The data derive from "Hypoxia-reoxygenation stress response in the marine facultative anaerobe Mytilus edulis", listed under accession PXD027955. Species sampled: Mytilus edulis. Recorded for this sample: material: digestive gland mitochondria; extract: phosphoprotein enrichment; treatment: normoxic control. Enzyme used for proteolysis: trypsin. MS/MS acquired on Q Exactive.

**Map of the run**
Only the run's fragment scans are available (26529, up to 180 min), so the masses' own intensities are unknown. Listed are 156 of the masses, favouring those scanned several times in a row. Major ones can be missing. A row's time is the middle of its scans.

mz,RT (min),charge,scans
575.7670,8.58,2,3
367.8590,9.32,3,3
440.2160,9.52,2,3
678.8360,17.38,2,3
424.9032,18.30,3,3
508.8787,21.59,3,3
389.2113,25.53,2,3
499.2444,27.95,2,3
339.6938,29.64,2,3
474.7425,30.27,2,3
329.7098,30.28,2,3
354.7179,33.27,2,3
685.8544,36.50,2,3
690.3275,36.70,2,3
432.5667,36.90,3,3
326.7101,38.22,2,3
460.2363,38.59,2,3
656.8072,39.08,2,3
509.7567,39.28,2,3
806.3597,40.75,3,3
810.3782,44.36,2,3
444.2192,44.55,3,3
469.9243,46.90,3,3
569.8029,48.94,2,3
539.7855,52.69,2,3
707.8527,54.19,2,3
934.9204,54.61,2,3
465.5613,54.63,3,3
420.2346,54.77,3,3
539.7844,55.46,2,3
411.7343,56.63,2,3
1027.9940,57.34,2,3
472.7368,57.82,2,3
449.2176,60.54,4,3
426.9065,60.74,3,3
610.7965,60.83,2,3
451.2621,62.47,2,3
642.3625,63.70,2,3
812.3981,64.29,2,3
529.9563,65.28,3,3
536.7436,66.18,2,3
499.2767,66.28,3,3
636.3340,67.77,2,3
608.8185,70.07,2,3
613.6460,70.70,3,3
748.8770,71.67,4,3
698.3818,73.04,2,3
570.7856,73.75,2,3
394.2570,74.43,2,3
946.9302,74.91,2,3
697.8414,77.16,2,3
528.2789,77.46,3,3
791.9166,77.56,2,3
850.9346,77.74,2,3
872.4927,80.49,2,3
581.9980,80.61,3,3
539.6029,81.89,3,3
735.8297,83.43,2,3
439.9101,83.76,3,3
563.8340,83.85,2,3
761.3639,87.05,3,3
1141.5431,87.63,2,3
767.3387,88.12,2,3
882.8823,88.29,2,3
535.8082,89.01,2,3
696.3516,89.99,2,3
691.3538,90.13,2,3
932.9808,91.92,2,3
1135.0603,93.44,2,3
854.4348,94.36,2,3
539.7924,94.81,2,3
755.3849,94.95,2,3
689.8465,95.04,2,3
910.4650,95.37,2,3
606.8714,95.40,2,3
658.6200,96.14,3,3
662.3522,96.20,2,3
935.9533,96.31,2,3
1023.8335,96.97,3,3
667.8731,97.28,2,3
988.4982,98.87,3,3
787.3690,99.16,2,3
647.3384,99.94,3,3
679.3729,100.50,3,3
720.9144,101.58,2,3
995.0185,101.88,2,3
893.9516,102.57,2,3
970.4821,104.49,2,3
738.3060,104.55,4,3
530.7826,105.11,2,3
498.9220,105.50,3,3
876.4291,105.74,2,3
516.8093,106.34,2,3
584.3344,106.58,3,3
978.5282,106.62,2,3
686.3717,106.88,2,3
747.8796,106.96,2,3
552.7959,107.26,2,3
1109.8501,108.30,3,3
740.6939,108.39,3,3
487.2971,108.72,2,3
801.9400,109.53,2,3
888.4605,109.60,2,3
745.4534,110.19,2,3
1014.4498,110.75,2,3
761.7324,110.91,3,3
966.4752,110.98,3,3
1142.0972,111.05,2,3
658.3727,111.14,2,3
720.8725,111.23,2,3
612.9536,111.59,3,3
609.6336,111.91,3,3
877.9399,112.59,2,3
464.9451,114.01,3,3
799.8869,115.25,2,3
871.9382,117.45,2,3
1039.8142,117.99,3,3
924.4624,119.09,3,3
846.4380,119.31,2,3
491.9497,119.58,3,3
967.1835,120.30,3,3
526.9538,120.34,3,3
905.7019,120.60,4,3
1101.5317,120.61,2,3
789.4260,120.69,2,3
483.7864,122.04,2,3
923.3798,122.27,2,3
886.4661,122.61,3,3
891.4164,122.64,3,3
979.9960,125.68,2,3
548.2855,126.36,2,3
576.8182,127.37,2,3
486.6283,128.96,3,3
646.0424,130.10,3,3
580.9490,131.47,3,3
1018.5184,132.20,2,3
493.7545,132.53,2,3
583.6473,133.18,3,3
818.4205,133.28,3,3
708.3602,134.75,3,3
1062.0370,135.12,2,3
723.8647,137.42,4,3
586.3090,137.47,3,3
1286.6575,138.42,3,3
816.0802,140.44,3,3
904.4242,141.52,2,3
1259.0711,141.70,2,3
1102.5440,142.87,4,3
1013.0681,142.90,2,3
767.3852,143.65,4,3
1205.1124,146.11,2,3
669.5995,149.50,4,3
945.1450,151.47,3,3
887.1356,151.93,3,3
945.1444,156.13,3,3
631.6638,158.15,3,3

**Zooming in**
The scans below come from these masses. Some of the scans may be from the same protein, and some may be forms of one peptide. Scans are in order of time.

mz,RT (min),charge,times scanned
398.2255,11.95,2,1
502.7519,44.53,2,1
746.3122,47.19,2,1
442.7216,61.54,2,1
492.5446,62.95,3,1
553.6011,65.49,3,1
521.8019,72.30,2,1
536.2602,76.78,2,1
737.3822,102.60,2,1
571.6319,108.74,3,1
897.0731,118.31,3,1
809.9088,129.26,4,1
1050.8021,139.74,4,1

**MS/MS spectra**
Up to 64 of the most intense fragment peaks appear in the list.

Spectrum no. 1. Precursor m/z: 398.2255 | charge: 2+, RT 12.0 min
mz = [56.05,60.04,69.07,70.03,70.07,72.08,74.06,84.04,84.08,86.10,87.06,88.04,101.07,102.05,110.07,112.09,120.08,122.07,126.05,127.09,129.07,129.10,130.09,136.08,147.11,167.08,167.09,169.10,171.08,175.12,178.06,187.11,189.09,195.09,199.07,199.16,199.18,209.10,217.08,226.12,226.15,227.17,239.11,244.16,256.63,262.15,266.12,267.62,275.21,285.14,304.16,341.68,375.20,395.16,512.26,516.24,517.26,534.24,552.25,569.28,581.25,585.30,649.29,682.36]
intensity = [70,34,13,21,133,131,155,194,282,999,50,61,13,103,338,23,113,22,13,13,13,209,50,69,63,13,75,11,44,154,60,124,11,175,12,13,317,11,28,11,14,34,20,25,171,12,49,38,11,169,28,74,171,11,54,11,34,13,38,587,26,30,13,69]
Peak assignments: 175.12 y(1) +R, 304.16 y(2) +E, 375.20 y(3) +A, 512.26 y(4) +H, 256.63 y(4)^2, 569.28 y(5) +G, 285.14 y(5)^2, 682.36 y(6) +I, 341.68 y(6)^2, 227.17 b(2) +LI, 552.25 y(5)-NH3, 199.18 a(2), 167.09 GH-CO internal, 195.09 GH internal, 209.10 HA internal, 266.12 GHA internal, 395.16 GHAE internal, 84.04 imm. E-H2O, 86.10 imm. L/I, 102.05 imm. E, 110.07 imm. H, 112.09 imm. R-NH3
Proposed peptide: LIGHAER (prob. 99%)

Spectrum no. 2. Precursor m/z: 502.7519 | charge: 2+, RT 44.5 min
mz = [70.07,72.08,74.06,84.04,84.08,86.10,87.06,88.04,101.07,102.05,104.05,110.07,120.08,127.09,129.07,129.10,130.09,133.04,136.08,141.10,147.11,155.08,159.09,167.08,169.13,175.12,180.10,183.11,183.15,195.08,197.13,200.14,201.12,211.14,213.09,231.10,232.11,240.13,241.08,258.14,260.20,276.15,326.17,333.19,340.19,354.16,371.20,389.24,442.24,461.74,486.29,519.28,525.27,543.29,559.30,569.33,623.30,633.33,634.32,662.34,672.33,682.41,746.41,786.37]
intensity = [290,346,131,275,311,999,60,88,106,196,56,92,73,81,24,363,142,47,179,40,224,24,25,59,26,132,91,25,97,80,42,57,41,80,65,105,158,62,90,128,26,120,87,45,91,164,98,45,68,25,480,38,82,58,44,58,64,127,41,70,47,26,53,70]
Peak assignments: 147.11 y(1) +K, 276.15 y(2) +E, 389.24 y(3) +L, 486.29 y(4) +P, 633.33 y(5) +M(+15.99), 746.41 y(6) +I, 129.10 y(1)-H2O, 130.09 y(1)-NH3, 258.14 y(2)-H2O, 569.33 y(5)-CH4SO, 682.41 y(6)-CH4SO, 241.08 b(2)-H2O, 354.16 b(3)-H2O, 102.05 a(1), 231.10 a(2), 183.15 PL-CO internal, 211.14 PL internal, 340.19 PLE internal, 70.07 imm. P, 84.04 imm. E-H2O, 84.08 imm. K-NH3, 86.10 imm. L/I, 104.05 imm. M
Proposed peptide: EEIM(+15.99)PLEK (prob. 99%)

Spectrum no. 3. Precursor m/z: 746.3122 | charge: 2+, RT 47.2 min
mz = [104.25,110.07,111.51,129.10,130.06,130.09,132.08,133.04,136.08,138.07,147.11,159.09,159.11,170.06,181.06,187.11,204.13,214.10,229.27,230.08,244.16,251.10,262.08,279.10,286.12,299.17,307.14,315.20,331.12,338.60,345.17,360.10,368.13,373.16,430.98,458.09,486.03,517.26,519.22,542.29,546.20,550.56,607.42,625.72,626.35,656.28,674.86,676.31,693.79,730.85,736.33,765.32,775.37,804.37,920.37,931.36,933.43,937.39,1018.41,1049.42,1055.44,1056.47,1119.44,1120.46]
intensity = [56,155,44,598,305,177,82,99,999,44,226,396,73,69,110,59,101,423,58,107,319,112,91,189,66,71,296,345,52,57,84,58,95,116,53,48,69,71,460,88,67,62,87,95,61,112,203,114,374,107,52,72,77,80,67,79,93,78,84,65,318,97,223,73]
Peak assignments: 147.11 y(1) +K, 307.14 y(2) +C(+57.02), 519.22 y(4) +PD, 656.28 y(5) +H, 931.36 y(8) +GAM(+15.99), 1018.41 y(9) +S, 1119.44 y(10) +T, 373.16 b(2) +WW, 129.10 y(1)-H2O, 130.09 y(1)-NH3, 345.17 a(2), 110.07 imm. H, 133.04 imm. C(cam), 159.09 imm. W
Proposed peptide: WWTSGAM(+15.99)HPDC(+57.02)K (prob. 99%)

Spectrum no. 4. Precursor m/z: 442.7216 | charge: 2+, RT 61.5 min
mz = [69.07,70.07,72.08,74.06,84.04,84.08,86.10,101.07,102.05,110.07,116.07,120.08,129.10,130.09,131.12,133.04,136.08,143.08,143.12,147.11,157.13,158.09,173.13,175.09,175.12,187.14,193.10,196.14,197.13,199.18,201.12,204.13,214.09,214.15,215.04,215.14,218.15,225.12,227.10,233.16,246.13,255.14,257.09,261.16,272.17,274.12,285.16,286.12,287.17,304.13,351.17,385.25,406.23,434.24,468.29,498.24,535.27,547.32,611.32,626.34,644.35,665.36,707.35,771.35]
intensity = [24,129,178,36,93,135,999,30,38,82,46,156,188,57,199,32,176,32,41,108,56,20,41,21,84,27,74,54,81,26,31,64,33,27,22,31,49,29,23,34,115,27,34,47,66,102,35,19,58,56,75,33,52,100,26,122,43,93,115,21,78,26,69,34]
Peak assignments: 147.11 y(1) +K, 204.13 y(2) +G, 351.17 y(3) +M(+15.99), 498.24 y(4) +F, 611.32 y(5) +I, 771.35 y(6) +C(+57.02), 274.12 b(2) +LC(+57.02), 129.10 y(1)-H2O, 130.09 y(1)-NH3, 287.17 y(3)-CH4SO, 434.24 y(4)-CH4SO, 547.32 y(5)-CH4SO, 707.35 y(6)-CH4SO, 246.13 a(2), 84.08 imm. K-NH3, 86.10 imm. L/I, 120.08 imm. F, 133.04 imm. C(cam)
Proposed peptide: LC(+57.02)IFM(+15.99)GK (prob. 99%)

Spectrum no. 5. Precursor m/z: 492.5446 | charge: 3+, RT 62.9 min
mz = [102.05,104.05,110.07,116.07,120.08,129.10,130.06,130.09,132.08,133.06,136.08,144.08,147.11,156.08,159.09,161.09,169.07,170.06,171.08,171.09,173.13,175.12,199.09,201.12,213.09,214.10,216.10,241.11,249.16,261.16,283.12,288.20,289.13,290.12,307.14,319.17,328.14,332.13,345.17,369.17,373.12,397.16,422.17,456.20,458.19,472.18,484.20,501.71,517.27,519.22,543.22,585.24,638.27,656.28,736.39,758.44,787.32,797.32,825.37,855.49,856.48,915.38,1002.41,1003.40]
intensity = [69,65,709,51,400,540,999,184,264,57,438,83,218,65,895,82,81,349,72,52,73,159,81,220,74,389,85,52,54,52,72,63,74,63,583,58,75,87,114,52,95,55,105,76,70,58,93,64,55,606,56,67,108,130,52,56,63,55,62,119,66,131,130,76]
Relative to scan 3, this peptide measures about 16.00 Da lighter. The peaks in common include scan 3's y(1), y(2), y(4) and y(5). Moved by the same mass: scan 3's y(8) to 915.38, y(9) to 1002.41.
Peak assignments: 147.11 y(1) +K, 307.14 y(2) +C(+57.02), 422.17 y(3) +D, 519.22 y(4) +P, 656.28 y(5) +H, 787.32 y(6) +M, 915.38 y(8) +GA, 458.19 y(8)^2, 1002.41 y(9) +S, 501.71 y(9)^2, 585.24 b(10)^2, 129.10 y(1)-H2O, 130.09 y(1)-NH3, 289.13 y(2)-H2O, 290.12 y(2)-NH3, 638.27 y(5)-H2O, 543.22 y(10)-H2O^2, 456.20 b(3)-H2O, 345.17 a(2), 213.09 PD internal, 216.10 SGA internal, 373.12 PDC(+57.02) internal, 104.05 imm. M, 110.07 imm. H, 159.09 imm. W
Proposed peptide: WWTSGAMHPDC(+57.02)K (prob. 99%)

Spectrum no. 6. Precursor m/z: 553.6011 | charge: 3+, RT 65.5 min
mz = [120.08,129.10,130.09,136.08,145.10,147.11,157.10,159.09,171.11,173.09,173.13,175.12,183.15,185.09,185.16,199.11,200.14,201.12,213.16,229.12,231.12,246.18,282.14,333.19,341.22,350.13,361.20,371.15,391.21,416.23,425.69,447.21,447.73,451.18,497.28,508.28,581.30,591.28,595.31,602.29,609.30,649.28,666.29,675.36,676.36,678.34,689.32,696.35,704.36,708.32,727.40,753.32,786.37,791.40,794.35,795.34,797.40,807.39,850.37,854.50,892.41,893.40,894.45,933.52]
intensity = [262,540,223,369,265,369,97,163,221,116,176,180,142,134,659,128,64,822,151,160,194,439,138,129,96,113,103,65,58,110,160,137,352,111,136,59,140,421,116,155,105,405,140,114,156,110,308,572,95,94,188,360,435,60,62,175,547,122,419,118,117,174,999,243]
Peak assignments: 147.11 y(1) +K, 333.19 y(2) +W, 666.29 y(5) +ADM(+15.99), 753.32 y(6) +S, 850.37 y(7) +P, 425.69 y(7)^2, 229.12 b(2) +DI, 609.30 b(5) +DKH, 129.10 y(1)-H2O, 130.09 y(1)-NH3, 416.23 y(3)-CH4SO, 602.29 y(5)-CH4SO, 689.32 y(6)-CH4SO, 786.37 y(7)-CH4SO, 591.28 b(5)-H2O, 791.40 b(7)-H2O, 201.12 a(2), 581.30 a(5), 371.15 PSAD internal, 159.09 imm. W
Proposed peptide: DIDKHSLPSADM(+15.99)WK (prob. 99%)

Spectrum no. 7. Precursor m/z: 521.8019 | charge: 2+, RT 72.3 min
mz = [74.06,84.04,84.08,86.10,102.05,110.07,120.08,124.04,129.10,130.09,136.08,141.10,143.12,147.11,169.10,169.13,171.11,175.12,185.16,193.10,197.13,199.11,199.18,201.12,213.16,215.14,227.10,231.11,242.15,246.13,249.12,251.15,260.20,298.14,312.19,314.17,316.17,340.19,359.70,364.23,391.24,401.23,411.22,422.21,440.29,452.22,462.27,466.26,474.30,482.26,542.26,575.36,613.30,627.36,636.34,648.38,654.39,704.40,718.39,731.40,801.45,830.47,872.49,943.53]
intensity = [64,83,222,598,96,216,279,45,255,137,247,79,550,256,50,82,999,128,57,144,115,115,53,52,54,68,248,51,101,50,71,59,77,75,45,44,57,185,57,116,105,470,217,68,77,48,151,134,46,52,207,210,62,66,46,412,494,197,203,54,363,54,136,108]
Peak assignments: 147.11 y(1) +K, 260.20 y(2) +I, 391.24 y(3) +M, 462.27 y(4) +A, 575.36 y(5) +I, 704.40 y(6) +E, 801.45 y(7) +P, 401.23 y(7)^2, 872.49 y(8) +A, 943.53 y(9) +A, 171.11 b(2) +VA, 242.15 b(3) +A, 129.10 y(1)-H2O, 130.09 y(1)-NH3, 143.12 a(2), 141.10 AP-CO internal, 169.10 AP internal, 199.11 PE-CO internal, 227.10 PE internal, 298.14 APE internal, 314.17 EIA internal, 316.17 IAM internal, 340.19 PEI internal, 411.22 APEI internal, 542.26 PEIAM internal, 84.04 imm. E-H2O, 84.08 imm. K-NH3, 86.10 imm. L/I, 102.05 imm. E
Proposed peptide: VAAPEIAMIK (prob. 99%)

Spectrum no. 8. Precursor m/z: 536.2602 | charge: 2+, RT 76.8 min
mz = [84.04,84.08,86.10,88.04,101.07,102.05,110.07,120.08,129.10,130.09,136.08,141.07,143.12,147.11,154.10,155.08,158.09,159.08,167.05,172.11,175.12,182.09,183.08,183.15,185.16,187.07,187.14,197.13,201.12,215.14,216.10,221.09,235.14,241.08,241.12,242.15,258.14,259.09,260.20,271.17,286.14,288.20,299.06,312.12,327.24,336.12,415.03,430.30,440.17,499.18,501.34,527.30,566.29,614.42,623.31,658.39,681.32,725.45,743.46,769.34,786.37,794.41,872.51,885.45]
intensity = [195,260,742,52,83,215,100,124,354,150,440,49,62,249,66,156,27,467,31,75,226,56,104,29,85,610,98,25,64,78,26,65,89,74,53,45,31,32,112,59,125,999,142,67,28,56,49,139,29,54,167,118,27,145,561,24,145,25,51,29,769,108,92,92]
Peak assignments: 175.12 y(1) +R, 288.20 y(2) +I, 566.29 y(4) +YD, 623.31 y(5) +G, 786.37 y(6) +Y, 885.45 y(7) +V, 187.07 b(2) +DA, 286.14 b(3) +V, 158.09 y(1)-NH3, 271.17 y(2)-NH3, 769.34 y(6)-NH3, 88.04 a(1), 159.08 a(2), 258.14 a(3), 221.09 YG internal, 336.12 GYD internal, 499.18 YGYD internal, 86.10 imm. L/I, 136.08 imm. Y
Proposed peptide: DAVYGYDIR (prob. 99%)

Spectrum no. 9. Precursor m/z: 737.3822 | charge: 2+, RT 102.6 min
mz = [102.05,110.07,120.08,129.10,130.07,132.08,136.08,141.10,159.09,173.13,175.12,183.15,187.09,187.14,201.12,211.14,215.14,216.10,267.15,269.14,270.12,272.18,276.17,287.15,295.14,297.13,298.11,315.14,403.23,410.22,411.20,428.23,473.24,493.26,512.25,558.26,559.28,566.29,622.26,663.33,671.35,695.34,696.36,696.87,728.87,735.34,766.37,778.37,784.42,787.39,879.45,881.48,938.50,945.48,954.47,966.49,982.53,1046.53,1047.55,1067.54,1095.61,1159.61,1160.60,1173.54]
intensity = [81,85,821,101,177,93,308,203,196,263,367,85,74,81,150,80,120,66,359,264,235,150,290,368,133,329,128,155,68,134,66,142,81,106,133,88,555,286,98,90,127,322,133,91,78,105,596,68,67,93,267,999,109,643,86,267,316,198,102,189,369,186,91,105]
Peak assignments: 175.12 y(1) +R, 622.26 y(5), 735.34 y(6) +L, 945.48 y(8) +PL, 473.24 y(8)^2, 1046.53 y(9) +T, 1159.61 y(10) +L, 315.14 b(2) +QW, 428.23 b(3) +L, 558.26 y(5)-CH4SO, 671.35 y(6)-CH4SO, 881.48 y(8)-CH4SO, 982.53 y(9)-CH4SO, 1095.61 y(10)-CH4SO, 297.13 b(2)-H2O, 298.11 b(2)-NH3, 410.22 b(3)-H2O, 411.20 b(3)-NH3, 512.25 b(4)-NH3, 287.15 a(2), 728.87 precursor-NH3^2, 102.05 imm. E, 159.09 imm. W
Proposed peptide: QWLTPLLNGEM(+15.99)R (prob. 99%)

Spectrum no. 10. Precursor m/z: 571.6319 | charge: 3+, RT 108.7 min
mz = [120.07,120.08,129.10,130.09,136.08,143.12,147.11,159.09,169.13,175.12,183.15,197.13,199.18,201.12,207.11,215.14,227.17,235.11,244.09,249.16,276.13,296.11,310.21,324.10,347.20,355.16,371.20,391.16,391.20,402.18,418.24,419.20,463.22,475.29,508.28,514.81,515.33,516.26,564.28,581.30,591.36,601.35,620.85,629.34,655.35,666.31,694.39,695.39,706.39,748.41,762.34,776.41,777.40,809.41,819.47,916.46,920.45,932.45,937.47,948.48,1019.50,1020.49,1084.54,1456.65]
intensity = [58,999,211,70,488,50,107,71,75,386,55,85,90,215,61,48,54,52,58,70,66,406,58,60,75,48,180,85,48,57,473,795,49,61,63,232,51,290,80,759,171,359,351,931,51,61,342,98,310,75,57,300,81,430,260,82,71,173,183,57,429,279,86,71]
Peak assignments: 175.12 y(1) +R, 347.20 y(3) +AT, 418.24 y(4) +A, 581.30 y(5) +Y, 694.39 y(6) +I, 809.41 y(7) +D, 937.47 y(8) +Q, 1084.54 y(9) +F, 419.20 b(3) +RFD, 516.26 b(4) +P, 629.34 b(5) +L, 776.41 b(6) +F, 1019.50 b(8) +QD, 564.28 y(5)-NH3, 920.45 y(8)-NH3, 402.18 b(3)-NH3, 391.20 a(3), 601.35 a(5), 207.11 YA-CO internal, 235.11 YA internal, 244.09 QD internal, 276.13 FQ internal, 391.16 FQD internal, 463.22 DIYA internal, 120.08 imm. F, 136.08 imm. Y
Proposed peptide: RFDPLFQDIYAATR (prob. 99%)

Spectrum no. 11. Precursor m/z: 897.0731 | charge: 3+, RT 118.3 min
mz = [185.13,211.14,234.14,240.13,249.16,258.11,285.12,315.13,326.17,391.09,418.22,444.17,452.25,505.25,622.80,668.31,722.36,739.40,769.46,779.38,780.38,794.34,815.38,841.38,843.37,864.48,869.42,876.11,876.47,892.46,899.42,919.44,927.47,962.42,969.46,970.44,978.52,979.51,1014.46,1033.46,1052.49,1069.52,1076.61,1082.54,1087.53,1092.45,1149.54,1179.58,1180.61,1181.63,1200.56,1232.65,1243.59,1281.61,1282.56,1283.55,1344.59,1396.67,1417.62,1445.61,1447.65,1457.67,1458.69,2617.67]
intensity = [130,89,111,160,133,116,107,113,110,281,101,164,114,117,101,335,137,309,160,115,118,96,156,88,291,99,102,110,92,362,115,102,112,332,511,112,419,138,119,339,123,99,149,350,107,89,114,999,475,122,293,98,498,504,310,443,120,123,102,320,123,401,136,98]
Peak assignments: 418.22 y(3) +WGR, 505.25 y(4) +S, 668.31 y(5) +Y, 815.38 y(6) +F, 962.42 y(7) +M(+15.99), 1033.46 y(8) +A, 1243.59 y(10) +PL, 185.13 b(2) +AI, 326.17 b(7)^2, 722.36 b(8) +A, 779.38 b(9) +G, 892.46 b(10) +L, 1052.49 b(11) +C(+57.02), 1282.56 b(13) +DD, 1445.61 b(14) +Y, 969.46 y(8)-CH4SO, 1082.54 y(9)-CH4SO, 1417.62 a(14), 391.09 C(+57.02)DD internal, 780.38 b(9) iso1
Proposed peptide: AIQSHGGAGLC(+57.02)DDYPLAM(+15.99)FYSWGR as its M+1 isotope (prob. 99%)

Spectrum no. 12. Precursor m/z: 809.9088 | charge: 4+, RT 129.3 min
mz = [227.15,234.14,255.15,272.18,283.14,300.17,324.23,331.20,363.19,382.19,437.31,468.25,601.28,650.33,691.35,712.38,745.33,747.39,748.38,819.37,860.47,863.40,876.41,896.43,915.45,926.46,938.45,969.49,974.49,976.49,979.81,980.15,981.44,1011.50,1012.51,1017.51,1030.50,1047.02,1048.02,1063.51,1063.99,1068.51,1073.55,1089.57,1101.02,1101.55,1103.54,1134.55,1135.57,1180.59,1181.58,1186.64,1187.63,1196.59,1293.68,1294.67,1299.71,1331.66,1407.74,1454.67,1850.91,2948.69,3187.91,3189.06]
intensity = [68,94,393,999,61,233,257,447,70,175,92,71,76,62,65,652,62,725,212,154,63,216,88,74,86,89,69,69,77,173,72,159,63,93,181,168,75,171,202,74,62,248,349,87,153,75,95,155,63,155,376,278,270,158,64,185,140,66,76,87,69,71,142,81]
Peak assignments: 234.14 y(2) +SK, 331.20 y(3) +P, 468.25 y(4) +H, 712.38 y(6) +PF, 926.46 y(8) +DV, 1073.55 y(9) +F, 1186.64 y(10) +I, 1299.71 y(11) +L, 1011.50 y(17)^2, 1047.02 y(18)^2 +A, 1196.59 y(21)^2 +DAL, 300.17 b(2) +WI, 1030.50 b(9), 896.43 y(15)-NH3^2, 272.18 a(2), 382.19 PFH internal
Proposed peptide: WIVDDSKDALANVQDEHLIFDVPFHPSK as its M+1 isotope (prob. 90%)

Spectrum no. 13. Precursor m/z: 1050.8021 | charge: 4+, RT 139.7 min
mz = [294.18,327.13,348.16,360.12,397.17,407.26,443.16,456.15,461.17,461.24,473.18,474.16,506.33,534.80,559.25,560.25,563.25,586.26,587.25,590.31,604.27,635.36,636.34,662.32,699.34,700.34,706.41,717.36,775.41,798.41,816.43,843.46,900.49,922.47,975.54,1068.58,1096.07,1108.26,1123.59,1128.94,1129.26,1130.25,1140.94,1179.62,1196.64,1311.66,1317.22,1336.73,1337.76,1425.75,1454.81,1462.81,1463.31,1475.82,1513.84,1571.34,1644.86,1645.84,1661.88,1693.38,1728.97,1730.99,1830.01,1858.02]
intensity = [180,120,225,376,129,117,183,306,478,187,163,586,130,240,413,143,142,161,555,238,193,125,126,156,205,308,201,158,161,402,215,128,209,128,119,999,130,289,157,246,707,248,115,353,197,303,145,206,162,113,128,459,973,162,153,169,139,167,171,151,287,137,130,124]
Peak assignments: 294.18 y(2) +FK, 407.26 y(3) +L, 506.33 y(4) +V, 635.36 y(5) +E, 706.41 y(6) +A, 843.46 y(7) +H, 900.49 y(8) +G, 1068.58 y(10) +PA, 534.80 y(10)^2, 1196.64 y(11) +Q, 1311.66 y(12) +D, 1644.86 y(15) +GYL, 1179.62 y(21)^2, 1462.81 y(27)^2, 975.54 y(27)^3, 1128.94 y(31)^3, 604.27 b(5), 717.36 b(6) +L, 816.43 b(7) +V, 590.31 y(11)-NH3^2, 327.13 b(3)-NH3, 473.18 b(4)-H2O, 474.16 b(4)-NH3, 586.26 b(5)-H2O, 587.25 b(5)-NH3, 699.34 b(6)-H2O, 700.34 b(6)-NH3, 798.41 b(7)-H2O, 1096.07 b(20)-H2O^2, 348.16 SM(+15.99)I internal, 360.12 PM(+15.99)D internal, 461.17 PM(+15.99)DT internal, 461.24 SM(+15.99)IL internal, 563.25 PAGHAE internal, 1463.31 y(27)^2 iso1
Proposed peptide: QQSM(+15.99)ILVPM(+15.99)DTPGVTIVRPLTVFGYLDQPAGHAEVLFK (prob. 90%)

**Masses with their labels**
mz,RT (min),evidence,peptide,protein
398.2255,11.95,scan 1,LIGHAER,ACAD10 (A0A8S3RDY9)
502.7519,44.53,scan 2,EEIM(+15.99)PLEK,ACAD10 (A0A8S3RDY9)
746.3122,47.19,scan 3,WWTSGAM(+15.99)HPDC(+57.02)K,ACAD10 (A0A8S3RDY9)
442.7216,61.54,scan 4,LC(+57.02)IFM(+15.99)GK,ACAD10 (A0A8S3RDY9)
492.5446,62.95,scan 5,WWTSGAMHPDC(+57.02)K,ACAD10 (A0A8S3RDY9)
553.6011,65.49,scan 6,DIDKHSLPSADM(+15.99)WK,ACAD10 (A0A8S3RDY9)
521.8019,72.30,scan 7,VAAPEIAMIK,ACAD10 (A0A8S3RDY9)
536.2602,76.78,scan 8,DAVYGYDIR,IolG (A0A8S3SU72)
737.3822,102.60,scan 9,QWLTPLLNGEM(+15.99)R,a variant or close relative of ACAD10 (A0A8S3RDY9)
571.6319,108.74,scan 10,RFDPLFQDIYAATR,IolG (A0A8S3SU72)
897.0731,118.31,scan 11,AIQSHGGAGLC(+57.02)DDYPLAM(+15.99)FYSWGR as its M+1 isotope,ACAD10 (A0A8S3RDY9)
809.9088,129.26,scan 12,WIVDDSKDALANVQDEHLIFDVPFHPSK as its M+1 isotope,IolG (A0A8S3SU72)
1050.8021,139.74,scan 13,QQSM(+15.99)ILVPM(+15.99)DTPGVTIVRPLTVFGYLDQPAGHAEVLFK,ACAD10 (A0A8S3RDY9)

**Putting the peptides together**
- Scans 1, 2, 3, 4, 5, 6, 7, 9, 11 and 13: 9 peptides of ACAD10 (MEDL_20505, A0A8S3RDY9) or of its close relatives.
- Scans 8, 10 and 12: 3 peptides of IolG (MEDL_37342, A0A8S3SU72). These scans cover residues 73-100, 171-184 and 282-290 of its 381 residues.